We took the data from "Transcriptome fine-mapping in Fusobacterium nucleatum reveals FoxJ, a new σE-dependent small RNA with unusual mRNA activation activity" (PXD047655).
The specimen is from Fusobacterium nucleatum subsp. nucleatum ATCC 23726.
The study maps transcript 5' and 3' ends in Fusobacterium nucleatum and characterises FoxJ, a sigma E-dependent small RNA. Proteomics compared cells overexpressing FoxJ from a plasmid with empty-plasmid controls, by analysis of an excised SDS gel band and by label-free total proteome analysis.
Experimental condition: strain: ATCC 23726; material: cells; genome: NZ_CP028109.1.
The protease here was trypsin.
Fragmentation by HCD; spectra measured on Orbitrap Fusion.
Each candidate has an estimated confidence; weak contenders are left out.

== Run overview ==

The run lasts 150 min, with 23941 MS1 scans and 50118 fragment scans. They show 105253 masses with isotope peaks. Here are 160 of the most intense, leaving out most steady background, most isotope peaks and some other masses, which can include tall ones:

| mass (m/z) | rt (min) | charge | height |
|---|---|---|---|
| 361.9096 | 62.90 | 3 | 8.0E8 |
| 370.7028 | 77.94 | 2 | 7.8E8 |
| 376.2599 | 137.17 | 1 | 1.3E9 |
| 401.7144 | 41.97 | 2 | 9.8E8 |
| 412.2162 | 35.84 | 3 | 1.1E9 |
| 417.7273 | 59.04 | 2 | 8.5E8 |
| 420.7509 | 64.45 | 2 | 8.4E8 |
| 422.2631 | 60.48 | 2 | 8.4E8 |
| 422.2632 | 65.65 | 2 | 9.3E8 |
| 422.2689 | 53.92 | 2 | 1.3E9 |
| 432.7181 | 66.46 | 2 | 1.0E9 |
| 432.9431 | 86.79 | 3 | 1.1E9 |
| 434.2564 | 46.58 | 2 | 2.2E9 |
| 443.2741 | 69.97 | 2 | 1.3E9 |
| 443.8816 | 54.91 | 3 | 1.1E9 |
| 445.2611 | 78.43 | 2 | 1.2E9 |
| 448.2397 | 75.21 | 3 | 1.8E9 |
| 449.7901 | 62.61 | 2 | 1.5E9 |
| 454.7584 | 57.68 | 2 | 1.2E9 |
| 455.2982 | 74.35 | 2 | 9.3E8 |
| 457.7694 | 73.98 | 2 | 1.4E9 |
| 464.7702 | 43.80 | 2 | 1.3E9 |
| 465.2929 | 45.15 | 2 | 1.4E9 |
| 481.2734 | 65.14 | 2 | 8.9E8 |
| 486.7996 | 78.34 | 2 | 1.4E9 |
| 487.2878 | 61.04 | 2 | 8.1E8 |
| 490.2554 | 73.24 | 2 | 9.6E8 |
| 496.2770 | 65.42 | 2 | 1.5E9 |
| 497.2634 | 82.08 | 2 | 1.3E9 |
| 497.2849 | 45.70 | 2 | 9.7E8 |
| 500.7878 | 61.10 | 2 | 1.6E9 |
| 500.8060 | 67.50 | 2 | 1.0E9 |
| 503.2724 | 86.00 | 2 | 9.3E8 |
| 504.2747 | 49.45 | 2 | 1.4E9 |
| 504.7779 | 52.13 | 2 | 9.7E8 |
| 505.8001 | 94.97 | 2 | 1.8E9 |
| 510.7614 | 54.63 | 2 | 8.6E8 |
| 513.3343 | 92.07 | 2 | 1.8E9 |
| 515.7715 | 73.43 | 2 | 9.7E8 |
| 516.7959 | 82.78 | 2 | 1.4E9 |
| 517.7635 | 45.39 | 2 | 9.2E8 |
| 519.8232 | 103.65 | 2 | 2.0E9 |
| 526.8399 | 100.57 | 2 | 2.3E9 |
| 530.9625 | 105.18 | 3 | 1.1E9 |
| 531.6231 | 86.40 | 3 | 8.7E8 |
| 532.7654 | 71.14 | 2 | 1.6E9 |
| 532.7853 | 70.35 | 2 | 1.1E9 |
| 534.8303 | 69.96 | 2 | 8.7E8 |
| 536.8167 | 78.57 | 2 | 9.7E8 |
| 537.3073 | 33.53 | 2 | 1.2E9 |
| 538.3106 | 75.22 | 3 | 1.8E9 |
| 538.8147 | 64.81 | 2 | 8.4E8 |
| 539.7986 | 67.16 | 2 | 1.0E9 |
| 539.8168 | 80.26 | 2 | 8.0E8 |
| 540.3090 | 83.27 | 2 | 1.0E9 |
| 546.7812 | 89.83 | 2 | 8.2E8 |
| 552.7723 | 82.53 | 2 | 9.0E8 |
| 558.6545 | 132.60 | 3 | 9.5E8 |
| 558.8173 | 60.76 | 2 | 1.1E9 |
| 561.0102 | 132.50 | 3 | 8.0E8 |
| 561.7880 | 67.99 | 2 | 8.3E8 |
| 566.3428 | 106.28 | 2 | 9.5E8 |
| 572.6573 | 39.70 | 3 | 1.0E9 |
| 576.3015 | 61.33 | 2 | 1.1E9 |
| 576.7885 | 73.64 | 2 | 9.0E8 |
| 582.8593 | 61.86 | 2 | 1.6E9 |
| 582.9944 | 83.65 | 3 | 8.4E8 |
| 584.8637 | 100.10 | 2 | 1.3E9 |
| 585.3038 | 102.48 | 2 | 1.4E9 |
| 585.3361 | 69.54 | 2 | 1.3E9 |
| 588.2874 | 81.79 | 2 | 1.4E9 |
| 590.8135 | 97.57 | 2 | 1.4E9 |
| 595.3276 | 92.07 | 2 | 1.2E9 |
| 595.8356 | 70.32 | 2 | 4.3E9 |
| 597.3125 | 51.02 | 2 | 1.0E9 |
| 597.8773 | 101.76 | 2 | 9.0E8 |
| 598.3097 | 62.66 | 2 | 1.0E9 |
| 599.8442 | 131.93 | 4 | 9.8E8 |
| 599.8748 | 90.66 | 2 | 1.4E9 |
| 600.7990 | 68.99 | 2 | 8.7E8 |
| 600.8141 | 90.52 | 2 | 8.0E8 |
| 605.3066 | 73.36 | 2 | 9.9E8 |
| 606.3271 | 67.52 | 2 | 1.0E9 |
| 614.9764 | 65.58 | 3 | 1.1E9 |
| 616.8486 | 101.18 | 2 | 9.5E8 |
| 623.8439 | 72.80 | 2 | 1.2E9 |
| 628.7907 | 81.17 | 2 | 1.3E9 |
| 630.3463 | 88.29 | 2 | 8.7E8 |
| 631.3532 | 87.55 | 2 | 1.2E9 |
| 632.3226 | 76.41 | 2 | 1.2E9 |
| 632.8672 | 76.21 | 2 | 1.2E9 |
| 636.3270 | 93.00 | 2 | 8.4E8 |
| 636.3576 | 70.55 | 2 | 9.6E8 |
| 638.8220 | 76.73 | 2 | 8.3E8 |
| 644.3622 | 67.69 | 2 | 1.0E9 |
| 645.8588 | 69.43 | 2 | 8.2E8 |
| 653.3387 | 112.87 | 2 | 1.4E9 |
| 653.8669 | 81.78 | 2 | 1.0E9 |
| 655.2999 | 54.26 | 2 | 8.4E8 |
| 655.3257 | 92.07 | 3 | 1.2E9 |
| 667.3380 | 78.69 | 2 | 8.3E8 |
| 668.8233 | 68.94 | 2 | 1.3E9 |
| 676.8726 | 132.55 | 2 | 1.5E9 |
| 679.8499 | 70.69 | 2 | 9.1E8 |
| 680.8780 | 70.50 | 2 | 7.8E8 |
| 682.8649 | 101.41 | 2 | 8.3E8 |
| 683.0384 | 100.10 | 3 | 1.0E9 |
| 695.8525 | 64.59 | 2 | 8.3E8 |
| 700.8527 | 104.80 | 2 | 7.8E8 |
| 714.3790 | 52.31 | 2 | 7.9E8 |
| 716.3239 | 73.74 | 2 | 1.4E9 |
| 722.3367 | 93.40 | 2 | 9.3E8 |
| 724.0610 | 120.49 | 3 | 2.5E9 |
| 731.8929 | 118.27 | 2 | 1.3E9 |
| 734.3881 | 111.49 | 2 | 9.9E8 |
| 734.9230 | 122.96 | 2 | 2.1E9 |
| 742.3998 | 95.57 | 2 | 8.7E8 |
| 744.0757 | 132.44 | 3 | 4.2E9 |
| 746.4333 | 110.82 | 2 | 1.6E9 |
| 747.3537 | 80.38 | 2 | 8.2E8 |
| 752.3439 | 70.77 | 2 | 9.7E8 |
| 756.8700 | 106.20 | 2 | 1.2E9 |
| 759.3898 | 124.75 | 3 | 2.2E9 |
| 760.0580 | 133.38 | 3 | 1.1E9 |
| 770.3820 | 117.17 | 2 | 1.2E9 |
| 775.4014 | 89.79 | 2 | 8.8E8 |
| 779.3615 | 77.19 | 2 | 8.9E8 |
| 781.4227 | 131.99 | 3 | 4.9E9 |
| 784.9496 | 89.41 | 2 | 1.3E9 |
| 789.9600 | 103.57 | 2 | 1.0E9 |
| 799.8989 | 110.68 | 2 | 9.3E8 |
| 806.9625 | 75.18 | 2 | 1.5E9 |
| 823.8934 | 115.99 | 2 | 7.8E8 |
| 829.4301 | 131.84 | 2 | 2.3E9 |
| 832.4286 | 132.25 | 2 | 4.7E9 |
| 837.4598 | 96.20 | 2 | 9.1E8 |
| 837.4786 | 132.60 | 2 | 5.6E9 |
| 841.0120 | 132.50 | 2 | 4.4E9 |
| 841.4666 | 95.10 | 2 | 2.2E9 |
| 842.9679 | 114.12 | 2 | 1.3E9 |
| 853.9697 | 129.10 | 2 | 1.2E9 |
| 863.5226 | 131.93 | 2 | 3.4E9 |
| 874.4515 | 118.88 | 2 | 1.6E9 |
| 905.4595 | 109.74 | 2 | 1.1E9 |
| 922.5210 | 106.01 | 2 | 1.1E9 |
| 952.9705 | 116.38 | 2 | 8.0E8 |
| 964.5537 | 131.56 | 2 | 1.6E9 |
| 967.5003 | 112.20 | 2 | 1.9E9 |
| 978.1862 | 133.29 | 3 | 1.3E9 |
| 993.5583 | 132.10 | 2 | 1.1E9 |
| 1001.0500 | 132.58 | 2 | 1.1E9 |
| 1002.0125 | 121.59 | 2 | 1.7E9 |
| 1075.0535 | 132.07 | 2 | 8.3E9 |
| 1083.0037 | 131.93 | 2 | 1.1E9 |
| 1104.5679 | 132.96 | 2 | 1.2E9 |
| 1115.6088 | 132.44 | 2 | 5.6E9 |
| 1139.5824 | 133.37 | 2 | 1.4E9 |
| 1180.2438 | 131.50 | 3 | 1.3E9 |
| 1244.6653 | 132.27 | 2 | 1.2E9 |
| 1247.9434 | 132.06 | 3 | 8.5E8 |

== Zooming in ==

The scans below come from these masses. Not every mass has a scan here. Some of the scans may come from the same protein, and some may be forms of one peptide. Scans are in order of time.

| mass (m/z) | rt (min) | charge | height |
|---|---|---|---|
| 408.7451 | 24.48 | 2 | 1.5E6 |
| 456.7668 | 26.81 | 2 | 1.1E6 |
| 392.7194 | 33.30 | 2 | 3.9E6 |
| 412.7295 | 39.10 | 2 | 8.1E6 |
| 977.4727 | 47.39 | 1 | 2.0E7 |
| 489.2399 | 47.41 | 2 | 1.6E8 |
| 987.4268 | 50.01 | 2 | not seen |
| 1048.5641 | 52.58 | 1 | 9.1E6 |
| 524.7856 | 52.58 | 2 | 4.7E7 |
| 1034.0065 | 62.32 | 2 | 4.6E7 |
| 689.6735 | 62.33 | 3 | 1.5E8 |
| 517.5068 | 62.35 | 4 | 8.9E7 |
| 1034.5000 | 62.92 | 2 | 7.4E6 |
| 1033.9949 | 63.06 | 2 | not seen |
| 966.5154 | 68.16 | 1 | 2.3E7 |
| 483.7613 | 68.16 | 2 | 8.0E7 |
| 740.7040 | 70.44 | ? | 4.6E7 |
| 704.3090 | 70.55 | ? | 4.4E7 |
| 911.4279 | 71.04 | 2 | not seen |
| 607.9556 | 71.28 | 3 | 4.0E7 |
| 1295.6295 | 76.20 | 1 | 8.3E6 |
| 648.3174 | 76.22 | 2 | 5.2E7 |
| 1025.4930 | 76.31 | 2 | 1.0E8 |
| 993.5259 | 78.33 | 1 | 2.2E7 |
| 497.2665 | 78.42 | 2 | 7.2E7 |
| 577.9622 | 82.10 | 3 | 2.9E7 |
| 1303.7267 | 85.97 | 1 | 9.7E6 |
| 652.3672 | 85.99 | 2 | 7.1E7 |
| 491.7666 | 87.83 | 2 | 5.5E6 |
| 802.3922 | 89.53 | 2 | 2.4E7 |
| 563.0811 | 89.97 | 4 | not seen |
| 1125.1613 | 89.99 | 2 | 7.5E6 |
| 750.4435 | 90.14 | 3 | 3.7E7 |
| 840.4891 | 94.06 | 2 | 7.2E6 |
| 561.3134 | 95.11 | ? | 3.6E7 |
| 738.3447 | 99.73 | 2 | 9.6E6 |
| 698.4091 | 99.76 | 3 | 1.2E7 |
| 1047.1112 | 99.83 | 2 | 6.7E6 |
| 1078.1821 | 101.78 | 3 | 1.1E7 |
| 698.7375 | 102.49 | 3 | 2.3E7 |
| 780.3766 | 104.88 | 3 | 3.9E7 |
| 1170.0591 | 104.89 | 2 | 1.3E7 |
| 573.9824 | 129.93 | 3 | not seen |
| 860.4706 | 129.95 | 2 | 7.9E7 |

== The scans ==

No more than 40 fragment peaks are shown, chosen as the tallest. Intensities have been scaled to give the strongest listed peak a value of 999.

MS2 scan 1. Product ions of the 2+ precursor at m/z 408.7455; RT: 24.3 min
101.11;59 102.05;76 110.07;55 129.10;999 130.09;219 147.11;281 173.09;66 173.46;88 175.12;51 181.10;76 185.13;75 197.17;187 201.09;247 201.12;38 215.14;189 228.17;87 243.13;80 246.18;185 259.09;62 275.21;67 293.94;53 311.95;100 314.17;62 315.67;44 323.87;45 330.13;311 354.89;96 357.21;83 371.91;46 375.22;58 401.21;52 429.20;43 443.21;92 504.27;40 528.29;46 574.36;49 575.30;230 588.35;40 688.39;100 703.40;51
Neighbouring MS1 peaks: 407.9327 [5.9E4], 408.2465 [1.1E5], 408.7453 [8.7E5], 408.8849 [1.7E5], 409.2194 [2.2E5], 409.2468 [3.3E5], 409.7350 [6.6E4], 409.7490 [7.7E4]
Ions assigned: 129.10 (y1-H2O), 330.13 (internal AEE), 147.11 (y1), 575.30 (y5), 130.09 (y1-NH3), 246.18 (y2), 688.39 (y6), 443.21 (internal IAEE), 228.17 (y2-H2O), 357.21 (y3-H2O), 102.05 (immonium E), 314.17 (internal IAE), 101.11 (a1), 375.22 (y3), 429.20 (internal AEEV), 504.27 (y4)
Rank 1: KIAEEVK
How sure: 0.99

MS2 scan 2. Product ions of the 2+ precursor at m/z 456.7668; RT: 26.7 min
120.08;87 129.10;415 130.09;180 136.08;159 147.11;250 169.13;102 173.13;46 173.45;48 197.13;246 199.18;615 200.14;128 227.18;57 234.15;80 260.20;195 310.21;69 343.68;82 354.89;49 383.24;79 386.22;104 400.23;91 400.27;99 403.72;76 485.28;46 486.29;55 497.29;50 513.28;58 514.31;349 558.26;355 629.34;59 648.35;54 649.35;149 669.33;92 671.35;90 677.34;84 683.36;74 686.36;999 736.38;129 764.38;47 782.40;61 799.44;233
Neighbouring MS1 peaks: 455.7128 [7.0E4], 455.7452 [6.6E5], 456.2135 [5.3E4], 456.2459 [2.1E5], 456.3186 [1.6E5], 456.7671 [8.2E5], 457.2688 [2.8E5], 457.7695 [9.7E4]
Ions assigned: 686.36 (y6), 199.18 (a2), 129.10 (y1-H2O), 514.31 (y4), 147.11 (y1), 799.44 (y7), 130.09 (y1-NH3), 400.27 (y3), 669.33 (y6-NH3), 400.23 (y7²⁺), 343.68 (y6²⁺), 383.24 (y3-NH3), 629.34 (y5), 227.18 (b2), 497.29 (y4-NH3)
Rank 1: IIGDNPRK
How sure: 0.98

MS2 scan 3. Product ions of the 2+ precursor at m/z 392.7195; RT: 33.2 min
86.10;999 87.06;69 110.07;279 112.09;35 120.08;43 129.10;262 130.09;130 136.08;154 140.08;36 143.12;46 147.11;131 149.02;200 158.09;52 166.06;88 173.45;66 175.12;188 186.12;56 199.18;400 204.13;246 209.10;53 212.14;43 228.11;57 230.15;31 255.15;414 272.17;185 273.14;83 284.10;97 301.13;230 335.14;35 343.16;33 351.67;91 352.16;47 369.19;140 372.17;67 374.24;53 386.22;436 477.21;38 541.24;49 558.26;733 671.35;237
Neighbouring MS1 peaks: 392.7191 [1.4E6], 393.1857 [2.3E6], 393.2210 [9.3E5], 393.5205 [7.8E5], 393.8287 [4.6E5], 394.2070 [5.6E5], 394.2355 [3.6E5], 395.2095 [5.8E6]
Against scan 2, this peptide measures about 128.09 Da lighter. Shifted by that mass: scan 2's y3 to 272.17 (y2 here), y4 to 386.22 (y3 here), y6 to 558.26 (y5 here), y7 to 671.35 (y6 here).
Ions assigned: 86.10 (immonium L/I), 558.26 (y5), 386.22 (y3), 255.15 (y2-NH3), 199.18 (a2), 671.35 (y6), 175.12 (y1), 272.17 (y2), 369.19 (y3-NH3), 87.06 (immonium N), 158.09 (y1-NH3), 541.24 (y5-NH3), 112.09 (immonium R-NH3)
Rank 1: IIGDNPR
How sure: 0.99

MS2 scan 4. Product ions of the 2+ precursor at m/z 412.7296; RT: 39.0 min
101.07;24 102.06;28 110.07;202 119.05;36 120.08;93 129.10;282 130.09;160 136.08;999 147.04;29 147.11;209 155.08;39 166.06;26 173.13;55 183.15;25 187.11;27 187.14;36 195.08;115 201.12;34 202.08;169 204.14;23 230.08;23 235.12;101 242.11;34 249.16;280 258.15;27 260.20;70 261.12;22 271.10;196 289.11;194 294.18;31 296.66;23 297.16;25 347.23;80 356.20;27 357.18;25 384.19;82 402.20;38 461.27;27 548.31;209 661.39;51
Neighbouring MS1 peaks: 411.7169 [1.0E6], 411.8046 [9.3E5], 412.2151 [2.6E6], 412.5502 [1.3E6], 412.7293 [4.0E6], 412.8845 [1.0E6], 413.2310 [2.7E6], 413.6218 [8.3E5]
Ions assigned: 136.08 (immonium Y), 129.10 (y1-H2O), 249.16 (a2), 548.31 (y5), 147.11 (y1), 271.10 (internal SNS-H2O), 289.11 (internal SNS), 202.08 (internal SN), 130.09 (y1-NH3), 347.23 (y3), 260.20 (y2), 173.13 (internal IS-CO), 661.39 (y6), 402.20 (internal ISNS), 201.12 (internal IS), 461.27 (y4)
Rank 1: YISNSIK
How sure: 0.95

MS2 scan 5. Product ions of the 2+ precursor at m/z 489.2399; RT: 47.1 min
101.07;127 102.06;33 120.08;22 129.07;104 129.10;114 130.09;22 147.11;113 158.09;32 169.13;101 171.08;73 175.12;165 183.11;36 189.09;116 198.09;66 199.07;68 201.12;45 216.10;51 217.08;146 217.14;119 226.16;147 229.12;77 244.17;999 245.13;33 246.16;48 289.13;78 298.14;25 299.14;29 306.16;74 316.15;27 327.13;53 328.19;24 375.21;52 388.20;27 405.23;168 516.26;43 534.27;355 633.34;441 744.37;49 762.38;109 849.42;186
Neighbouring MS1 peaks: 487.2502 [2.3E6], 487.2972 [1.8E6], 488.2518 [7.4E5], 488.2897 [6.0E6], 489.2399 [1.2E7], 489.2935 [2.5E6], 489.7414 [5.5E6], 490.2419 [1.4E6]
Ions assigned: 633.34 (y5), 534.27 (y4), 849.42 (y7), 405.23 (y3), 175.12 (y1), 217.08 (internal SE), 101.07 (a2), 189.09 (internal SE-CO), 762.38 (y6), 129.07 (b2), 289.13 (y2-NH3), 229.12 (internal EV), 306.16 (y2), 199.07 (internal SE-H2O), 198.09 (b3-H2O), 327.13 (b4-H2O), 216.10 (b3), 744.37 (y6-H2O), 201.12 (internal EV-CO), 516.26 (y4-H2O), 102.06 (immonium E), 158.09 (y1-NH3), 316.15 (internal SEV), 388.20 (y3-NH3), 298.14 (internal SEV-H2O), 328.19 (internal VEV)
Rank 1: GASEVEVMR
How sure: 0.99

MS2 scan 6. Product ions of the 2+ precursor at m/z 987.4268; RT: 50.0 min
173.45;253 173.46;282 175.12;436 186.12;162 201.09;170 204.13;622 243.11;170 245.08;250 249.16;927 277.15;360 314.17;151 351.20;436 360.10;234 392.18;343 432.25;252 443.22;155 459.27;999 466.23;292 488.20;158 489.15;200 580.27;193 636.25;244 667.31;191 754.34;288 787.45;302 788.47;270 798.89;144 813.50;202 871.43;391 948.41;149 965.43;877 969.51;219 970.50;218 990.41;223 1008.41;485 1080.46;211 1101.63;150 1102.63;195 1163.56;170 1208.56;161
Ions assigned: none
Rank 1: no confident match
A peptide near this m/z would explain some peaks: YLDEDEKDPNSSNDFGK [z=2] - 204.13 (y2), 277.15 (b2), 351.20 (y3), 392.18 (b3), 466.23 (y4), 580.27 (y5), 636.25 (b5), 667.31 (y6), 754.34 (y7), 965.43 (y9), 1008.41 (b8), 1080.46 (y10), 1208.56 (y11)

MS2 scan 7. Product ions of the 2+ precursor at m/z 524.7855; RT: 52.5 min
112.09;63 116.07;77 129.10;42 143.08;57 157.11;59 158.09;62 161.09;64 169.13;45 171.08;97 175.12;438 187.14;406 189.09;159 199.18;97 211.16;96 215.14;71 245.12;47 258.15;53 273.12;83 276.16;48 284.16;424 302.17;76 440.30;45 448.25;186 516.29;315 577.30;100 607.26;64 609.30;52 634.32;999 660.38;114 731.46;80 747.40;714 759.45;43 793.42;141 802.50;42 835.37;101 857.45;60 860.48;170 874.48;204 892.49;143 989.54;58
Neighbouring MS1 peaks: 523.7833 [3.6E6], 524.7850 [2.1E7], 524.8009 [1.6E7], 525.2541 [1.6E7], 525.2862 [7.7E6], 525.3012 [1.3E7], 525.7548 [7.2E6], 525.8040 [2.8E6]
Ions assigned: 634.32 (y6), 747.40 (y7), 175.12 (y1), 284.16 (b3-H2O), 187.14 (internal TI-CO), 448.25 (y4), 860.48 (y8), 189.09 (b2), 577.30 (y5), 171.08 (b2-H2O), 302.17 (b3), 215.14 (internal TI), 161.09 (a2), 112.09 (immonium R-NH3), 158.09 (y1-NH3), 157.11 (y1-H2O), 245.12 (y2-NH3)
Rank 1: STIIGESVSR
How sure: 0.99
Probably mixed in: RVALYGVDR [z=2] - 440.30 (b4), 609.30 (y5), 660.38 (b6), 759.45 (b7), 793.42 (y7), 874.48 (b8), 892.49 (y8)

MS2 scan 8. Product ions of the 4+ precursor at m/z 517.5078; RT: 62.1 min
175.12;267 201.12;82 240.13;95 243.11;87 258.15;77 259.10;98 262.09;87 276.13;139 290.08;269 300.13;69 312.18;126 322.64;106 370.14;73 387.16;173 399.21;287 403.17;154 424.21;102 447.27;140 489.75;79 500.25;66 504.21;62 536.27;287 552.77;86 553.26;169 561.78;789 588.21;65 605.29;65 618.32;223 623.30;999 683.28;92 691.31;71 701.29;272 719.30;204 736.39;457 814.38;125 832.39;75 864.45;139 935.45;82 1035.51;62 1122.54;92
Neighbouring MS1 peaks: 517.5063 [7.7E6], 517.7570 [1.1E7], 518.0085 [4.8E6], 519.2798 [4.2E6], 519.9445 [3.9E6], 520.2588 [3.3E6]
Ions assigned: 623.30 (y5), 561.78 (y10²⁺), 736.39 (y6), 399.21 (y3), 536.27 (y4), 701.29 (b7-H2O), 290.08 (b2), 175.12 (y1), 618.32 (y11²⁺), 719.30 (b7), 387.16 (internal SGNQ), 553.26 (y10-NH3²⁺), 403.17 (b3), 864.45 (y7), 312.18 (y2), 814.38 (b8-H2O), 424.21 (y7-NH3²⁺), 259.10 (internal SGN), 240.13 (internal ISG-H2O), 1122.54 (y10), 243.11 (internal NQ), 262.09 (a2), 552.77 (y10-H2O²⁺), 201.12 (internal IS), 489.75 (y8²⁺), 258.15 (internal ISG), 832.39 (b8), 691.31 (a7), 300.13 (internal GNQ), 605.29 (y5-H2O), 1035.51 (y9), 504.21 (b4)
Rank 1: C[Carbamidomethyl]EITGTGLISGNQISHSHR
How sure: 0.99

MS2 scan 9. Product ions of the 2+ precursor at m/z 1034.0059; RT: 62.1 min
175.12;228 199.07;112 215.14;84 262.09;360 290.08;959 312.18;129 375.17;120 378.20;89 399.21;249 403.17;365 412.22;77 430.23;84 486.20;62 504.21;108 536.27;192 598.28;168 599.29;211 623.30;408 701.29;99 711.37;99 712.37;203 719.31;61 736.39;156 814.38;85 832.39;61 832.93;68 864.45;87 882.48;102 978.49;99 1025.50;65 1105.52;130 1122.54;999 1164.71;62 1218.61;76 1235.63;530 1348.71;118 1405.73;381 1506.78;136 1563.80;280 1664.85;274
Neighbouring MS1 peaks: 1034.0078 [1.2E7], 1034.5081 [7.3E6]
Same neutral mass as scan 8, at another charge and at about the same time. The peaks in common include scan 8's y1, y2, y3, y4, y5, y6, y7 and y10.
Ions assigned: 1122.54 (y10), 290.08 (b2), 1235.63 (y11), 623.30 (y5), 1405.73 (y13), 403.17 (b3), 262.09 (a2), 1563.80 (y15), 1664.85 (y16), 399.21 (y3), 175.12 (y1), 536.27 (y4), 736.39 (y6), 1506.78 (y14), 1105.52 (y10-NH3), 312.18 (y2), 375.17 (a3), 1348.71 (y12), 504.21 (b4), 978.49 (y8), 701.29 (b7-H2O), 864.45 (y7), 814.38 (b8-H2O), 215.14 (internal IT), 1218.61 (y11-NH3), 832.93 (y16²⁺), 1025.50 (p-NH3²⁺), 486.20 (b4-H2O), 719.31 (b7), 832.39 (b8)
Rank 1: C[Carbamidomethyl]EITGTGLISGNQISHSHR
How sure: 0.99

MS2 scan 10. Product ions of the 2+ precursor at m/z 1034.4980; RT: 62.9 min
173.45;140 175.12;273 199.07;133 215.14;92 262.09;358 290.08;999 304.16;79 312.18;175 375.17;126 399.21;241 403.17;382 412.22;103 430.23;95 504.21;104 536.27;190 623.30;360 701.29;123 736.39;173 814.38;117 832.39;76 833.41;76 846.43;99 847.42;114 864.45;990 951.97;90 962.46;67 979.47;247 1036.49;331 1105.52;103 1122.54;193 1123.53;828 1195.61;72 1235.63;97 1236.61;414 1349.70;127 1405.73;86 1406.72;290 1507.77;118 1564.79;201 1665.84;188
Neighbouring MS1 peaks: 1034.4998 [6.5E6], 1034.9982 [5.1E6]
Relative to scan 8, the neutral mass is about 0.98 Da heavier. Shared peaks include scan 8's b8, y1, y2, y3, y4, y5, y6 and y7. Moved by the same mass: that scan's y9 to 1036.49, y10 to 1123.53.
Ions assigned: 290.08 (b2), 864.45 (y7), 1123.53 (y10), 1236.61 (y11), 403.17 (b3), 623.30 (y5), 262.09 (a2), 1036.49 (y9), 1406.72 (y13), 175.12 (y1), 979.47 (y8), 399.21 (y3), 1564.79 (y15), 536.27 (y4), 1665.84 (y16), 312.18 (y2), 736.39 (y6), 1349.70 (y12), 375.17 (a3), 701.29 (b7-H2O), 1507.77 (y14), 814.38 (b8-H2O), 847.42 (y7-NH3), 504.21 (b4), 1105.52 (y10-H2O), 846.43 (y7-H2O), 215.14 (internal IT), 832.39 (b8), 833.41 (y16²⁺)
Rank 1: C[Carbamidomethyl]EITGTGLISGN[Deamidated]QISHSHR
How sure: 0.99

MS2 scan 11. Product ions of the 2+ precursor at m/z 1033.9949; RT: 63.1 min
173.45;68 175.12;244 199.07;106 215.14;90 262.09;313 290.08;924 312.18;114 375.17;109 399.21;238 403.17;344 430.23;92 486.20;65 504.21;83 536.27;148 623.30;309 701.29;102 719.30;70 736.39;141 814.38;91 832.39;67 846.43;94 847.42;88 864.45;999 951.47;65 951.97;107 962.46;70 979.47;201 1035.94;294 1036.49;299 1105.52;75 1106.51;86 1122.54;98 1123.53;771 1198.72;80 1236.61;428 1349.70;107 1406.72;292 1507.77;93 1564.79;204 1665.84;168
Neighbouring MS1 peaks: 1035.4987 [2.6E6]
Same precursor as scan 9. Recurring here: that scan's y1, y2, y3, y4, y5, y6, y7 and y10.
Ions assigned: 864.45 (y7), 290.08 (b2), 403.17 (b3), 262.09 (a2), 623.30 (y5), 175.12 (y1), 399.21 (y3), 536.27 (y4), 736.39 (y6), 312.18 (y2), 375.17 (a3), 701.29 (b7-H2O), 1122.54 (y10), 846.43 (y7-H2O), 814.38 (b8-H2O), 215.14 (internal IT), 847.42 (y7-NH3), 504.21 (b4), 1105.52 (y10-NH3), 719.30 (b7), 832.39 (b8), 486.20 (b4-H2O)
Rank 1: C[Carbamidomethyl]EITGTGLISGNQISHSHR
How sure: 0.90

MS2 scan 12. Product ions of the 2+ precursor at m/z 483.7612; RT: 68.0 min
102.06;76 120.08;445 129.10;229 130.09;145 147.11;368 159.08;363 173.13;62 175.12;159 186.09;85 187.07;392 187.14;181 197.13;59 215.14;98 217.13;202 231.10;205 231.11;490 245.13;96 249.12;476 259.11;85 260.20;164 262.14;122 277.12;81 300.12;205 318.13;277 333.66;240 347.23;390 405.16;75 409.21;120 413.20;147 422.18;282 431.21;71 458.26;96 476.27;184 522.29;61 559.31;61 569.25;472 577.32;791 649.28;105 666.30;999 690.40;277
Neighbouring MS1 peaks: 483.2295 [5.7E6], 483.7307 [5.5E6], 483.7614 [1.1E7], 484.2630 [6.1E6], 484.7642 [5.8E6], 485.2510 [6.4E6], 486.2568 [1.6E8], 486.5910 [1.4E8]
Ions assigned: 577.32 (y5), 249.12 (a2), 120.08 (immonium F), 347.23 (y3), 147.11 (y1), 690.40 (y6), 318.13 (internal TES), 129.10 (y1-H2O), 300.12 (internal TES-H2O), 476.27 (y4), 260.20 (y2), 130.09 (y1-NH3), 458.26 (y4-H2O), 259.11 (b2-H2O), 277.12 (b2), 102.06 (a1), 431.21 (internal ITES), 559.31 (y5-H2O)
Rank 1: EFITESLK
How sure: 0.99

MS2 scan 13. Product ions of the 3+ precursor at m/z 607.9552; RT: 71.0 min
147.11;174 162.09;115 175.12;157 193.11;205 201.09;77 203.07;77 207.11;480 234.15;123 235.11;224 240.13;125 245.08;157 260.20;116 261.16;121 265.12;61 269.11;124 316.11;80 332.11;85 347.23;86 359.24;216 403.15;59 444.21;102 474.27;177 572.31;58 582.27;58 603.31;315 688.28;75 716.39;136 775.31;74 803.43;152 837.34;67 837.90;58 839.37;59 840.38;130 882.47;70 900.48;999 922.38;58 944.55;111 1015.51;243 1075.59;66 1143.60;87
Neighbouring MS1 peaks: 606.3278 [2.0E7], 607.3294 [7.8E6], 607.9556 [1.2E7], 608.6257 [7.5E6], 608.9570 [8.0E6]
Ions assigned: 900.48 (y8), 207.11 (a2), 603.31 (y5), 1015.51 (y9), 235.11 (b2), 359.24 (y3), 474.27 (y4), 175.12 (y1), 245.08 (internal DE), 803.43 (y7), 716.39 (y6), 444.21 (internal AEKD), 1143.60 (y10), 332.11 (internal SDE), 316.11 (internal DEA), 201.09 (internal EA), 203.07 (internal SD), 882.47 (y8-H2O), 403.15 (internal SDEA), 837.90 (y15²⁺), 572.31 (y10²⁺), 922.38 (b8)
Rank 1: FSDEAEKDPSLEDLAR
How sure: 0.99

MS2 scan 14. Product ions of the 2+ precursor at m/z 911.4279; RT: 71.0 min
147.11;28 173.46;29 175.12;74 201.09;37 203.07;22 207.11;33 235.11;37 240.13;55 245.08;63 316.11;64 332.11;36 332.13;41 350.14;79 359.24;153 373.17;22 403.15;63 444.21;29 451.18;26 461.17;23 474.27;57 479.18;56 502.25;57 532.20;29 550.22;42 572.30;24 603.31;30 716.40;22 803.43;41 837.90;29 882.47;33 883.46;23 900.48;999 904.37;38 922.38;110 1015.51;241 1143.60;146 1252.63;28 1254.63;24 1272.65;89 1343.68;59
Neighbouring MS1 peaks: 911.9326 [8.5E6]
The same neutral mass as scan 13, at another charge and at about the same time. Shared peaks include that scan's y5, y6, y7, y8, y9, y10, y10²⁺ and y15²⁺.
Ions assigned: 900.48 (y8), 1015.51 (y9), 359.24 (y3), 1143.60 (y10), 922.38 (b8), 1272.65 (y11), 350.14 (b3), 175.12 (y1), 316.11 (internal DEA), 403.15 (internal SDEA), 245.08 (internal DE), 1343.68 (y12), 474.27 (y4), 479.18 (b4), 550.22 (b5), 803.43 (y7), 332.13 (b3-H2O), 904.37 (b8-H2O), 201.09 (internal EA), 235.11 (b2), 332.11 (internal SDE), 207.11 (a2), 882.47 (y8-H2O), 603.31 (y5), 444.21 (internal AEKD), 837.90 (y15²⁺), 451.18 (a4), 1254.63 (y11-H2O), 572.30 (y10²⁺), 461.17 (b4-H2O), 883.46 (y8-NH3), 716.40 (y6), 373.17 (internal EKD), 203.07 (internal SD)
Rank 1: FSDEAEKDPSLEDLAR
How sure: 0.99

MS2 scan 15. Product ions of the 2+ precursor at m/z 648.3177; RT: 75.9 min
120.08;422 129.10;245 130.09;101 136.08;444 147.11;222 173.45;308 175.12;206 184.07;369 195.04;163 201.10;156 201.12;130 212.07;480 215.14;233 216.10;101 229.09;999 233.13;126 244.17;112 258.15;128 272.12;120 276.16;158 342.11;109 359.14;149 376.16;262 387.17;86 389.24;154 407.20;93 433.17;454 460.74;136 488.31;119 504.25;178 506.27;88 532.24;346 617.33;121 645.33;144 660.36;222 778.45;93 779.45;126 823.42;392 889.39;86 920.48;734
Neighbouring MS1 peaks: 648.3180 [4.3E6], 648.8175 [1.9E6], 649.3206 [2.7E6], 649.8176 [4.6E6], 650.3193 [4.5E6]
Ions assigned: 229.09 (b2), 920.48 (y8), 212.07 (b2-NH3), 433.17 (internal PYGD), 136.08 (immonium Y), 120.08 (immonium F), 823.42 (y7), 532.24 (internal PYGDV), 376.16 (b3), 129.10 (y1-H2O), 660.36 (y6), 147.11 (y1), 276.16 (y2), 201.10 (a2), 389.24 (y3), 359.14 (b3-NH3), 645.33 (internal PYGDVI), 460.74 (y8²⁺), 258.15 (y2-H2O), 272.12 (internal GDV), 488.31 (y4), 130.09 (y1-NH3), 889.39 (b8-H2O)
Rank 1: NNFPYGDVIEK
How sure: 0.99

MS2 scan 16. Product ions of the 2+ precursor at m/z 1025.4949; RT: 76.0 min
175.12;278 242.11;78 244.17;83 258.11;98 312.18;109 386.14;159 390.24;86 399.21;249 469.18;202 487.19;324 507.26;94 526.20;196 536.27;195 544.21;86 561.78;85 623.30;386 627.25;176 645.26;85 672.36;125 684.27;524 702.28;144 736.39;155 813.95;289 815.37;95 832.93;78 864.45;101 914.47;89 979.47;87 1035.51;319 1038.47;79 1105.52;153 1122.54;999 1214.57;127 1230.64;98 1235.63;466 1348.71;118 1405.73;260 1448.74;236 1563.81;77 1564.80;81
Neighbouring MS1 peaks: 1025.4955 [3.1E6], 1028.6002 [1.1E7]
Against scan 11, this peptide measures about 17.00 Da lighter. Shared peaks include that scan's y1, y2, y3, y4, y5, y6, y7 and y10.
Ions assigned: 1122.54 (y10), 684.27 (b7-H2O), 1235.63 (y11), 623.30 (y5), 487.19 (b4), 1035.51 (y9), 175.12 (y1), 1405.73 (y13), 399.21 (y3), 469.18 (b4-H2O), 526.20 (b5-H2O), 536.27 (y4), 627.25 (b6-H2O), 386.14 (b3), 736.39 (y6), 1105.52 (y10-NH3), 702.28 (b7), 1348.71 (y12), 312.18 (y2), 864.45 (y7), 815.37 (b8), 544.21 (b5), 561.78 (y10²⁺), 645.26 (b6), 1564.80 (y15+i), 832.93 (y16²⁺), 1563.81 (y15)
Rank 1: C[Pyro-carbamidomethyl]EITGTGLISGNQISHSHR
How sure: 0.70

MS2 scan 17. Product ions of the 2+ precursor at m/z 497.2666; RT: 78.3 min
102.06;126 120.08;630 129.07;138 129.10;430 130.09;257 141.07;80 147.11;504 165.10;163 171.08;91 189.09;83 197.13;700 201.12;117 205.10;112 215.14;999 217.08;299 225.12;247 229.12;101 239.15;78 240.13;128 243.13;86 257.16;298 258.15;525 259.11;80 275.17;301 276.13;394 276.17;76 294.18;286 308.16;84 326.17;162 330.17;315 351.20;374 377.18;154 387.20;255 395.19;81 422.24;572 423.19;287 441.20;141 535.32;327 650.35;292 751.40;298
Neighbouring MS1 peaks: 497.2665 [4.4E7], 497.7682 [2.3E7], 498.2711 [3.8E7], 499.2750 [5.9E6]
Ions assigned: 215.14 (a2), 120.08 (immonium F), 422.24 (y3), 258.15 (y2-NH3), 147.11 (y1), 129.10 (y1-H2O), 276.13 (internal FQ), 535.32 (y4), 330.17 (internal LTD), 275.17 (y2), 217.08 (internal TD), 257.16 (y2-H2O), 751.40 (y6), 650.35 (y5), 130.09 (y1-NH3), 225.12 (b2-H2O), 326.17 (b3-H2O), 441.20 (b4-H2O), 102.06 (a1), 201.12 (internal DI-CO), 229.12 (internal DI), 243.13 (b2), 189.09 (internal TD-CO)
Rank 1: ELTDIFQK
How sure: 0.99

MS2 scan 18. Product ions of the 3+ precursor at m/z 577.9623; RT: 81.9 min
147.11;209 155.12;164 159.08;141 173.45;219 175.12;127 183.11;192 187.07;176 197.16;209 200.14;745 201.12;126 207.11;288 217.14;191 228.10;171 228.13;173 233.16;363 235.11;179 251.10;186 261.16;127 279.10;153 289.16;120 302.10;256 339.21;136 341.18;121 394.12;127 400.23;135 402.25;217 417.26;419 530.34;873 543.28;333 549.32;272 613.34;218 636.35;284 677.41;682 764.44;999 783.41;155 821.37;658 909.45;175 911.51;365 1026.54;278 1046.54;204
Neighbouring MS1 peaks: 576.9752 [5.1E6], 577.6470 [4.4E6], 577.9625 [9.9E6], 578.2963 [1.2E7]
Ions assigned: 764.44 (y6), 530.34 (y4), 200.14 (internal LN-CO), 677.41 (y5), 821.37 (b7), 417.26 (y3), 911.51 (y7), 233.16 (internal FL-CO), 543.28 (b5), 207.11 (internal FS-CO), 1026.54 (y8), 302.10 (internal GED), 147.11 (y1), 251.10 (internal DY-CO), 235.11 (internal FS), 187.07 (internal GE), 228.13 (internal LN), 279.10 (internal DY), 159.08 (internal GE-CO), 339.21 (y5²⁺), 400.23 (y3-NH3), 261.16 (internal FL), 394.12 (internal DYD)
Rank 1: KIGEDYDFSFLNRK
How sure: 0.99

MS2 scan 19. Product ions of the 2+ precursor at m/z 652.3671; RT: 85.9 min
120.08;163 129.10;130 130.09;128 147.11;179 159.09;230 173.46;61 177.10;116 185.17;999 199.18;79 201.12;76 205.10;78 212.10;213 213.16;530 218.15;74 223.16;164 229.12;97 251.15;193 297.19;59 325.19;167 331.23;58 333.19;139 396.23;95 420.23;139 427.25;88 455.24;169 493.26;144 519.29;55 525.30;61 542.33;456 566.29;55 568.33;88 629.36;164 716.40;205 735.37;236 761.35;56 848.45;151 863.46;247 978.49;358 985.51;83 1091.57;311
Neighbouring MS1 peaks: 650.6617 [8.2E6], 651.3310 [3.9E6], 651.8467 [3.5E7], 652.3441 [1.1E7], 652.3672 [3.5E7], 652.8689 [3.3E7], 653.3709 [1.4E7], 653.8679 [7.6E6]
Ions assigned: 185.17 (a2), 213.16 (b2), 542.33 (y5), 978.49 (y9), 1091.57 (y10), 863.46 (y8), 212.10 (internal PN), 716.40 (y7), 147.11 (y1), 325.19 (internal PNI), 629.36 (y6), 120.08 (immonium F), 129.10 (y1-H2O), 130.09 (y1-NH3), 229.12 (internal ID), 396.23 (internal PNIA), 201.12 (y2-NH3), 218.15 (y2), 525.30 (y5-NH3), 331.23 (y3)
Rank 1: VIIDFSSPNIAK
How sure: 0.99
Probably mixed in: GFIHISEVSWK [z=2] - 205.10 (b2), 333.19 (y2), 420.23 (y3), 455.24 (b4), 519.29 (y4), 568.33 (b5), 735.37 (y6), 848.45 (y7), 985.51 (y8)

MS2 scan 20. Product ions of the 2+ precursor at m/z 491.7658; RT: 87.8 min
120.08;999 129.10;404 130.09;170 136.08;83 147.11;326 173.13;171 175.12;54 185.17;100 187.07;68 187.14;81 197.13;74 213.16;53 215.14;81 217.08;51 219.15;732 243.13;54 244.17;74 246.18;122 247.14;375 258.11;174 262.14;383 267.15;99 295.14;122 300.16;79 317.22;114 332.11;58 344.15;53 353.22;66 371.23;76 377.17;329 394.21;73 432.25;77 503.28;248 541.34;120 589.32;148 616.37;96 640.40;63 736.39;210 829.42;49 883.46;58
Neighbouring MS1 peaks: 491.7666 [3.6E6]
Ions assigned: 120.08 (immonium F), 219.15 (a2), 129.10 (y1-H2O), 262.14 (y2), 247.14 (b2), 377.17 (y3), 147.11 (y1), 736.39 (y6), 130.09 (y1-NH3), 589.32 (y5), 295.14 (internal FF), 185.17 (internal VI-CO), 267.15 (internal FF-CO), 394.21 (b3), 883.46 (y7), 344.15 (internal IDD), 213.16 (internal VI)
Rank 1: VFFVIDDK
How sure: 0.99

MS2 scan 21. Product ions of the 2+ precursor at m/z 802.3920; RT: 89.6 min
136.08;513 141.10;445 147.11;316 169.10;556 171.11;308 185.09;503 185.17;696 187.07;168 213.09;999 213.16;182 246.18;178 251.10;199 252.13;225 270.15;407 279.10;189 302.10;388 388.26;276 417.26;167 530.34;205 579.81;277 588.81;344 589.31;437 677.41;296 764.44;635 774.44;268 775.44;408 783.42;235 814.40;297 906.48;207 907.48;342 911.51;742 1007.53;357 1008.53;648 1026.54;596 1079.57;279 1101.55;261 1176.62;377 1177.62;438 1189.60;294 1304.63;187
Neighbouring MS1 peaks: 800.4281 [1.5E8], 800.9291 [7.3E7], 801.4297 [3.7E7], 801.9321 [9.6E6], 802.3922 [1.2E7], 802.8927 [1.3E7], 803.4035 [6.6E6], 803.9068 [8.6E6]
Compared with scan 18, this peptide measures about 128.10 Da lighter. The peaks in common include that scan's y1, y3, y4, y5, y6, y7 and y8.
Ions assigned: 911.51 (y7), 1008.53 (y8-H2O), 764.44 (y6), 1026.54 (y8), 136.08 (immonium Y), 302.10 (internal GED), 147.11 (y1), 171.11 (b2), 677.41 (y5), 1189.60 (y9), 530.34 (y4), 1304.63 (y10), 417.26 (y3)
Rank 1: IGEDYDFSFLNRK
How sure: 0.99

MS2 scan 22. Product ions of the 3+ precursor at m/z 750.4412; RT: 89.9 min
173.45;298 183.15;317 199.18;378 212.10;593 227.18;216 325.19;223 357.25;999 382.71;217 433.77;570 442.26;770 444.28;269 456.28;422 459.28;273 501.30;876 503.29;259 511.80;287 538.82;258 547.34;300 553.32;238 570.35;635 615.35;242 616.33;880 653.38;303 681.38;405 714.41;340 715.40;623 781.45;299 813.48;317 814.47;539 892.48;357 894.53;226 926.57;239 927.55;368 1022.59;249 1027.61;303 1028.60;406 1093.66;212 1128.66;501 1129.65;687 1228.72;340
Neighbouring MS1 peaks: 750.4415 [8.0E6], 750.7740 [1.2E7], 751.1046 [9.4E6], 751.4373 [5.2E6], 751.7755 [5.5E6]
Ions assigned: 357.25 (y3), 501.30 (y5), 442.26 (b3), 570.35 (b4), 212.10 (internal PN), 1128.66 (y11), 714.41 (y7), 813.48 (y8), 653.38 (b11-H2O²⁺), 1027.61 (y10), 781.45 (b6), 511.80 (b8²⁺), 444.28 (y4), 503.29 (b8-NH3²⁺), 1022.59 (b8), 615.35 (y6), 926.57 (y9), 553.32 (b4-NH3), 894.53 (b7), 325.19 (internal PNL), 382.71 (b6-NH3²⁺)
Rank 1: RVWKPNLQVTTLVVNGSPIK
How sure: 0.99

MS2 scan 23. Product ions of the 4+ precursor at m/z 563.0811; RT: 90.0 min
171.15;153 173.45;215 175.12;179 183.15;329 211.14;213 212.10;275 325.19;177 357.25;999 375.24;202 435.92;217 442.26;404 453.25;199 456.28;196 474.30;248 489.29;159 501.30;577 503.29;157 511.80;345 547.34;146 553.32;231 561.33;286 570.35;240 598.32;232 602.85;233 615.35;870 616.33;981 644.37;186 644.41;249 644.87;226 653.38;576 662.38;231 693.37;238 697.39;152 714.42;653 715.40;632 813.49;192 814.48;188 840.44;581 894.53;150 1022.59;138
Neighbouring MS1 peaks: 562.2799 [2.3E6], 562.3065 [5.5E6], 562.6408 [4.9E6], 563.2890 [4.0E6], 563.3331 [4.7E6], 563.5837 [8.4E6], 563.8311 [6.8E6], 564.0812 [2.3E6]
The same neutral mass as scan 22, in a different charge state and at about the same time. Shared peaks include scan 22's b7, b8, b8²⁺, y3, y5, y6, y7 and y8.
Ions assigned: 357.25 (y3), 615.35 (y6), 714.42 (y7), 501.30 (y5), 653.38 (b11-H2O²⁺), 442.26 (b3), 511.80 (b8²⁺), 183.15 (internal PI-CO), 561.33 (b9²⁺), 212.10 (internal PN), 570.35 (b4), 602.85 (b10-H2O²⁺), 598.32 (y6-NH3), 662.38 (b11²⁺), 211.14 (internal PI), 453.25 (internal PNLQ), 813.49 (y8), 325.19 (internal PNL), 503.29 (b8-NH3²⁺), 697.39 (y7-NH3), 894.53 (b7), 1022.59 (b8)
Rank 1: RVWKPNLQVTTLVVNGSPIK
How sure: 0.90

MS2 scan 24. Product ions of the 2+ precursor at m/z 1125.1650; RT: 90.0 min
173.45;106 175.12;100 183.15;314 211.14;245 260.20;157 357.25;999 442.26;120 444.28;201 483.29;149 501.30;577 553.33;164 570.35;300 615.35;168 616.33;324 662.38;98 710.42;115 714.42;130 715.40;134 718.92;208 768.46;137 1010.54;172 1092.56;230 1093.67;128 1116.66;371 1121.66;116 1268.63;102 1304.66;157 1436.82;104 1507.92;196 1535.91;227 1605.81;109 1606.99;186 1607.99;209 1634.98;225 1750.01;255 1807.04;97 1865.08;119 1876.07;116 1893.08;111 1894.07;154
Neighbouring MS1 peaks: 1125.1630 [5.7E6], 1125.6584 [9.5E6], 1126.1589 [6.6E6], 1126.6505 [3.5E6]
The same neutral mass as scan 22, in a different charge state and at about the same time. The peaks in common include scan 22's b3, b4, y3, y4, y5, y6 and y7.
Ions assigned: 357.25 (y3), 501.30 (y5), 1116.66 (p-NH3²⁺), 183.15 (internal PI-CO), 570.35 (b4), 211.14 (internal PI), 1535.91 (b13), 1634.98 (b14), 1607.99 (a14+i), 718.92 (b12²⁺), 444.28 (y4), 1507.92 (a13), 1606.99 (a14), 615.35 (y6), 553.33 (b4-NH3), 260.20 (y2), 1894.07 (b17+i), 483.29 (y5-H2O), 768.46 (b13²⁺), 714.42 (y7), 1093.67 (a9), 442.26 (b3), 1865.08 (a17), 1121.66 (b9), 1893.08 (b17), 662.38 (b11²⁺)
Rank 1: RVWKPNLQVTTLVVNGSPIK
How sure: 0.99

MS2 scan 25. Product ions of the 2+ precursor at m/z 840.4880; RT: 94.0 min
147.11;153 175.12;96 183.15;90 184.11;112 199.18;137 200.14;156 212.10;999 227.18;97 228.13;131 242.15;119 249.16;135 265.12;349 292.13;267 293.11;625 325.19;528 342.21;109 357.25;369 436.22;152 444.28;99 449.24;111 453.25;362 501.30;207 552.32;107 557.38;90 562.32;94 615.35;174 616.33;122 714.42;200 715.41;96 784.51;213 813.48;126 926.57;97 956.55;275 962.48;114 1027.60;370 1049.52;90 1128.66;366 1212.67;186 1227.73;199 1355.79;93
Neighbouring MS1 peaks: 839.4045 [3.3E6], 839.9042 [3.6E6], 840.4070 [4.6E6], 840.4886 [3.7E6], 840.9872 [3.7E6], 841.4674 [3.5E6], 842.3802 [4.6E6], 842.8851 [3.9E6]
Against scan 23, this peptide measures about 569.33 Da lighter. Recurring here: that scan's y3, y5, y6, y7 and y8.
Ions assigned: 212.10 (b2), 325.19 (b3), 357.25 (y3), 1128.66 (y11), 453.25 (b4), 501.30 (y5), 714.42 (y7), 1227.73 (y12), 615.35 (y6), 200.14 (internal NL-CO), 147.11 (y1), 436.22 (b4-NH3), 228.13 (internal NL), 813.48 (y8), 242.15 (internal LQ), 184.11 (a2), 552.32 (b5), 444.28 (y4), 926.57 (y9), 1355.79 (y13)
Rank 1: PNLQVTTLVVNGSPIK
How sure: 0.99

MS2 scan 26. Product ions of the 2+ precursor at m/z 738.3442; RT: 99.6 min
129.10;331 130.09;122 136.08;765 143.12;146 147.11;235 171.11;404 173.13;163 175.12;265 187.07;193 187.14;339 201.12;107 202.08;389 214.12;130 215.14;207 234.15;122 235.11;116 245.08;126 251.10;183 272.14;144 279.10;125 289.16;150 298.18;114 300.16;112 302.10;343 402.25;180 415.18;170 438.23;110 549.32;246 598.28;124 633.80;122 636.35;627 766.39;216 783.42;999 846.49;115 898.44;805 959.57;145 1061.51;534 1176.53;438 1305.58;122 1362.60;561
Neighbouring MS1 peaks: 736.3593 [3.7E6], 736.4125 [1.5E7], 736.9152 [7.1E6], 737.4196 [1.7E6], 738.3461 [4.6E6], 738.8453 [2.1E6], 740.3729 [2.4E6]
Against scan 21, this peptide measures about 128.10 Da lighter. Shared peaks include scan 21's b2. Moved by the same mass: scan 21's y3 to 289.16 (y2 here), y4 to 402.25 (y3 here), y5 to 549.32 (y4 here), y6 to 636.35 (y5 here), y7 to 783.42 (y6 here).
Ions assigned: 783.42 (y6), 898.44 (y7), 136.08 (immonium Y), 636.35 (y5), 1362.60 (y11), 1061.51 (y8), 1176.53 (y9), 171.11 (b2), 302.10 (internal GED), 175.12 (y1), 549.32 (y4), 766.39 (y6-NH3), 187.07 (internal GE), 251.10 (internal DY-CO), 402.25 (y3), 415.18 (b4), 289.16 (y2), 143.12 (a2), 272.14 (y2-NH3), 245.08 (internal ED), 279.10 (internal DY), 1305.58 (y10), 235.11 (internal FS), 300.16 (b3)
Rank 1: IGEDYDFSFLNR
How sure: 0.99

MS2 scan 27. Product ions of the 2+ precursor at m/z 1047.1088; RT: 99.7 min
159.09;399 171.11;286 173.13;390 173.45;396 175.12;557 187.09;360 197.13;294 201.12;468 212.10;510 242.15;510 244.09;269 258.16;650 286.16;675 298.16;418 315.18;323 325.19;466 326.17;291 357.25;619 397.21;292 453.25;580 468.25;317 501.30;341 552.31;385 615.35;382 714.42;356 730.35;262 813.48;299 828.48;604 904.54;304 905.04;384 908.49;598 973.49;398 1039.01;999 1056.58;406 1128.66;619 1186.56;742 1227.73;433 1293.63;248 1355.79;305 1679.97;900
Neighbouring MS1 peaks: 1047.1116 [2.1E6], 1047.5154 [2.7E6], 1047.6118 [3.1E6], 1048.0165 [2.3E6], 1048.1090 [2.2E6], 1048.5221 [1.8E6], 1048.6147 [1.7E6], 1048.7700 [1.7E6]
Compared with scan 23, the neutral mass is about 156.09 Da lighter. The peaks in common include that scan's y3, y5, y6, y7 and y8.
Ions assigned: 1679.97 (y16), 286.16 (b2), 258.16 (a2), 1128.66 (y11), 357.25 (y3), 453.25 (internal PNLQ), 325.19 (internal PNL), 1227.73 (y12), 159.09 (immonium W), 552.31 (internal PNLQV), 905.04 (y17²⁺+i), 615.35 (y6), 714.42 (y7), 501.30 (y5), 1355.79 (y13), 904.54 (y17²⁺), 813.48 (y8)
Rank 1: VWKPNLQVTTLVVNGSPIK
How sure: 0.99

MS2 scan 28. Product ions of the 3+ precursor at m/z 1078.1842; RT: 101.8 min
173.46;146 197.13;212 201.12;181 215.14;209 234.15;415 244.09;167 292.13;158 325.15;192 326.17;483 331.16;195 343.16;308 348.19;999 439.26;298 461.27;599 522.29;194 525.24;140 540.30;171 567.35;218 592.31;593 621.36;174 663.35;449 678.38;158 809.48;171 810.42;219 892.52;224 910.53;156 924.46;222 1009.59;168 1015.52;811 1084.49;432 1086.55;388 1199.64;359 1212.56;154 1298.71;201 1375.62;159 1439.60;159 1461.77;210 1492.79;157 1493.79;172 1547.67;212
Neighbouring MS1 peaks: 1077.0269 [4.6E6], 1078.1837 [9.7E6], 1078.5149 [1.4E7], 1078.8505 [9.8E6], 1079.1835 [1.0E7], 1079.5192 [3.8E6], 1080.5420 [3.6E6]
Ions assigned: 348.19 (y3), 461.27 (y4), 592.31 (y5), 326.17 (internal PVE), 663.35 (y6), 1084.49 (y9), 234.15 (y2), 439.26 (internal PVEI), 892.52 (b8-H2O), 924.46 (y8), 810.42 (y7), 567.35 (b5), 197.13 (internal PV), 1547.67 (y13), 215.14 (a2), 331.16 (y3-NH3), 201.12 (internal TV), 809.48 (b7), 540.30 (internal PVEIT), 1009.59 (b9), 244.09 (internal NE), 1375.62 (y11), 292.13 (internal YQ), 678.38 (b6-H2O), 910.53 (b8), 1212.56 (y10)
Rank 1: ELKPVEITVATNENFGDYQC[Carbamidomethyl]NFAMINSK
How sure: 0.99
Probably mixed in: YAVPTYYVLAPAEASSNLAR [z=2] - 1015.52 (y10), 1086.55 (y11), 1199.64 (y12), 1298.71 (y13), 1461.77 (y14)

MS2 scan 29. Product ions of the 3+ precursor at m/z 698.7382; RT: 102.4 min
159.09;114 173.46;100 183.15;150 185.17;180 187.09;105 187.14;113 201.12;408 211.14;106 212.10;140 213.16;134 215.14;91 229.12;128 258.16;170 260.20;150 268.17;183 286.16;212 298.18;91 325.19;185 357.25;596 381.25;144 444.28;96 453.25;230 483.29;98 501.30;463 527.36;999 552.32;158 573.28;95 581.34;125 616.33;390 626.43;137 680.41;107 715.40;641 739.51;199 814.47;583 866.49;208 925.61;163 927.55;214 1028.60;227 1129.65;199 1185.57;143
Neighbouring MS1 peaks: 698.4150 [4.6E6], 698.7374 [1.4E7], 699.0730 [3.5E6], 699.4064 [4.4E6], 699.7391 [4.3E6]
Relative to scan 27, the neutral mass is about 0.99 Da heavier. Recurring here: scan 27's b2, y3 and y5. Moved by the same mass: that scan's y6 to 616.33, y7 to 715.40, y8 to 814.47, y11 to 1129.65.
Ions assigned: 715.40 (y7), 357.25 (y3), 814.47 (y8), 501.30 (y5), 201.12 (internal VT), 616.33 (y6), 453.25 (internal PNLQ), 1028.60 (y10), 927.55 (y9), 286.16 (b2), 866.49 (b7), 1129.65 (y11), 325.19 (internal PNL), 185.17 (internal LV-CO), 258.16 (a2), 552.32 (internal PNLQV), 183.15 (internal PI-CO), 260.20 (y2), 212.10 (internal PN), 213.16 (internal LV), 159.09 (immonium W), 187.14 (internal TL-CO), 211.14 (internal PI), 444.28 (y4), 215.14 (internal TL), 298.18 (internal SPI)
Rank 1: VWKPNLQVTTLVVN[Deamidated]GSPIK
How sure: 0.99

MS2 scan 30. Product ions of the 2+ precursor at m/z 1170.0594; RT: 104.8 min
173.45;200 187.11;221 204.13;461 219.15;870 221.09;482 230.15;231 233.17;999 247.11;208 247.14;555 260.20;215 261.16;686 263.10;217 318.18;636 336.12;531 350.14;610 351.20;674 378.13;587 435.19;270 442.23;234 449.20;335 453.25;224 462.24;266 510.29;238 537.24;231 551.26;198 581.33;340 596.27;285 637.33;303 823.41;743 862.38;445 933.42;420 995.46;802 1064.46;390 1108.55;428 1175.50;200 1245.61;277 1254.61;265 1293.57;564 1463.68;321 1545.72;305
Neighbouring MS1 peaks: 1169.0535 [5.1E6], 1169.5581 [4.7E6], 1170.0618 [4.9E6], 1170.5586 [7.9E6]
Ions assigned: 233.17 (a2), 995.46 (y9), 823.41 (y7), 261.16 (b2), 351.20 (y3), 318.18 (b3), 336.12 (internal GYD), 221.09 (internal GY), 204.13 (y2), 1108.55 (y10), 449.20 (internal LGYD), 1545.72 (y14), 637.33 (y6), 596.27 (b5), 1245.61 (y11), 435.19 (internal GYDV), 462.24 (y4-NH3), 187.11 (y2-NH3)
Rank 1: FLGYDVVADNHIGDWGTQFGK
How sure: 0.99

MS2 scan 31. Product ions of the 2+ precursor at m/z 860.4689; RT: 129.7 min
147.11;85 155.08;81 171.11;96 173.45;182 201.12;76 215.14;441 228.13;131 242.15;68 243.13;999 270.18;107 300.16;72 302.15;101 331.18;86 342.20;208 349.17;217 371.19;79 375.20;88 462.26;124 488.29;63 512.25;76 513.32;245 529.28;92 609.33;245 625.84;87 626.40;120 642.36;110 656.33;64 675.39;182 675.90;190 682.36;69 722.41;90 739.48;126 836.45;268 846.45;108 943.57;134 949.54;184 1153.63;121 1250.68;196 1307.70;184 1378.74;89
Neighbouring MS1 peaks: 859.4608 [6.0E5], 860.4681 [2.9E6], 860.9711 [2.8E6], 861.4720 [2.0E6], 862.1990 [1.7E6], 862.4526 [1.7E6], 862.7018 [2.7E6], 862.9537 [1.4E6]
Ions assigned: 243.13 (b2), 215.14 (a2), 836.45 (y7), 609.33 (y5), 349.17 (y3), 342.20 (b3), 1250.68 (y11), 949.54 (y8), 1307.70 (y12), 228.13 (internal IN), 462.26 (y4), 1153.63 (y10), 642.36 (internal PGFINI), 302.15 (internal PGF), 171.11 (internal VA), 529.28 (internal PGFIN), 722.41 (y6), 1378.74 (y13), 375.20 (internal FIN), 625.84 (y11²⁺), 147.11 (y1), 155.08 (internal GP), 201.12 (internal LS), 300.16 (internal EVA), 488.29 (internal FINI)
Rank 1: LEVAGPGFINIFLSDK
How sure: 0.99

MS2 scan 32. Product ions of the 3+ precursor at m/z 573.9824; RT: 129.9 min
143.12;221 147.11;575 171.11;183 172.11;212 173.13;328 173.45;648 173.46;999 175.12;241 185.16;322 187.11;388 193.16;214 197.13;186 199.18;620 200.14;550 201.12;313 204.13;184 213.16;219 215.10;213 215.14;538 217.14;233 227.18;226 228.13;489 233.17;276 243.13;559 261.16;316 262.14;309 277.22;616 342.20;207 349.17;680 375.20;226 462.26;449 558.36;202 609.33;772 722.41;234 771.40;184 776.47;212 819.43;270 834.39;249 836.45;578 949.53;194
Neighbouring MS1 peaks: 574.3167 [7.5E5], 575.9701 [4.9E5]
The same neutral mass as scan 31, in a different charge state and at about the same time. Recurring here: that scan's b3, y1, y3, y4, y5, y6, y7 and y8.
Ions assigned: 609.33 (y5), 349.17 (y3), 836.45 (y7), 147.11 (y1), 243.13 (b2), 215.14 (a2), 228.13 (internal VAG), 462.26 (y4), 262.14 (y2), 819.43 (y7-NH3), 722.41 (y6), 375.20 (internal FIN), 342.20 (b3), 949.53 (y8), 771.40 (b8)
Rank 1: LEVAGPGFINIFLSDK
How sure: 0.99

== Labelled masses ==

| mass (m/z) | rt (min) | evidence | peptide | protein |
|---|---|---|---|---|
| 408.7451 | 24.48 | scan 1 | KIAEEVK | argS |
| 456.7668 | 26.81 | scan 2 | IIGDNPRK | argS |
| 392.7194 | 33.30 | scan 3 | IIGDNPR | argS |
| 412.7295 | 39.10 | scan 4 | YISNSIK | argS |
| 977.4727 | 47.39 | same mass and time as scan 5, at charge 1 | GASEVEVMR | rpmB |
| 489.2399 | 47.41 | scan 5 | GASEVEVMR | rpmB |
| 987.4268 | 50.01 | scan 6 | unknown | - |
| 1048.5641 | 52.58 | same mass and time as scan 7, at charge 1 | STIIGESVSR | a variant or close relative of argS |
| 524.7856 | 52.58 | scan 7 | STIIGESVSR | a variant or close relative of argS |
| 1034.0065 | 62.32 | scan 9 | C[Carbamidomethyl]EITGTGLISGNQISHSHR | rpmB |
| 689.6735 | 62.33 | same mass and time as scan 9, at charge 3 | C[Carbamidomethyl]EITGTGLISGNQISHSHR | rpmB |
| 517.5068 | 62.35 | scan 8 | C[Carbamidomethyl]EITGTGLISGNQISHSHR | rpmB |
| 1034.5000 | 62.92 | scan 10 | C[Carbamidomethyl]EITGTGLISGN[Deamidated]QISHSHR | rpmB |
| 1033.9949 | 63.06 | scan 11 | C[Carbamidomethyl]EITGTGLISGNQISHSHR | rpmB |
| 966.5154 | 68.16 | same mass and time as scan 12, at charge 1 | EFITESLK | argS |
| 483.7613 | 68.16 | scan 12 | EFITESLK | argS |
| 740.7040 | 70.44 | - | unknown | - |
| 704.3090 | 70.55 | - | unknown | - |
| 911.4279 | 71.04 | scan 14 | FSDEAEKDPSLEDLAR | argS |
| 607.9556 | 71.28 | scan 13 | FSDEAEKDPSLEDLAR | argS |
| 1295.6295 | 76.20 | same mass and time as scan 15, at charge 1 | NNFPYGDVIEK | argS |
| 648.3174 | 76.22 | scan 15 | NNFPYGDVIEK | argS |
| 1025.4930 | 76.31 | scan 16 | C[Pyro-carbamidomethyl]EITGTGLISGNQISHSHR (uncertain) | rpmB, if the peptide is right |
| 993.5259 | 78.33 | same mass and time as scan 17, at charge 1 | ELTDIFQK | argS |
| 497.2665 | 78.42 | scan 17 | ELTDIFQK | argS |
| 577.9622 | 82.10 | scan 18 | KIGEDYDFSFLNRK | argS |
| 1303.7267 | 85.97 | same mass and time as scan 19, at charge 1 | VIIDFSSPNIAK | argS |
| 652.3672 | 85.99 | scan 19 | VIIDFSSPNIAK | argS |
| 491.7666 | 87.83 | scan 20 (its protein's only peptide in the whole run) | VFFVIDDK | Uncharacterized protein (D5RDD7) (rests on one peptide) |
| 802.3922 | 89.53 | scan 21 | IGEDYDFSFLNRK | argS |
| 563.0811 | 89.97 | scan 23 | RVWKPNLQVTTLVVNGSPIK | rpmB |
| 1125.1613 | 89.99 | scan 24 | RVWKPNLQVTTLVVNGSPIK | rpmB |
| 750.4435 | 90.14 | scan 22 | RVWKPNLQVTTLVVNGSPIK | rpmB |
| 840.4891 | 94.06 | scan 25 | PNLQVTTLVVNGSPIK | rpmB |
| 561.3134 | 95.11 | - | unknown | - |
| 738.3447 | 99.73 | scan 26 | IGEDYDFSFLNR | argS |
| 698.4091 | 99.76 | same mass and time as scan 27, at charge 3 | VWKPNLQVTTLVVNGSPIK | rpmB |
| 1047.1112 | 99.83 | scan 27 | VWKPNLQVTTLVVNGSPIK | rpmB |
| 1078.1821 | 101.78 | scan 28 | ELKPVEITVATNENFGDYQC[Carbamidomethyl]NFAMINSK | argS |
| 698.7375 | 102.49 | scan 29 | VWKPNLQVTTLVVN[Deamidated]GSPIK | rpmB |
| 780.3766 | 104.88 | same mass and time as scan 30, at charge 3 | FLGYDVVADNHIGDWGTQFGK | argS |
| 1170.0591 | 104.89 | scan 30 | FLGYDVVADNHIGDWGTQFGK | argS |
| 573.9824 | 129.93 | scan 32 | LEVAGPGFINIFLSDK | argS |
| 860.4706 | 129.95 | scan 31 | LEVAGPGFINIFLSDK | argS |

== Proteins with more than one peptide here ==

- Scans 1, 2, 3, 4, 7, 12, 13, 14, 15, 17, 18, 19, 21, 26, 28, 30, 31 and 32: 16 peptides of Arginine--tRNA ligase (argS, Q8RG14) or of its close relatives.
- Scans 5, 8, 9, 10, 11, 22, 23, 24, 25, 27 and 29: 5 peptides of Large ribosomal subunit protein bL28 (rpmB, Q8RDR9). These scans cover residues 4-22, 26-45 and 58-66 of its 85 residues. Scan 16 may belong here too.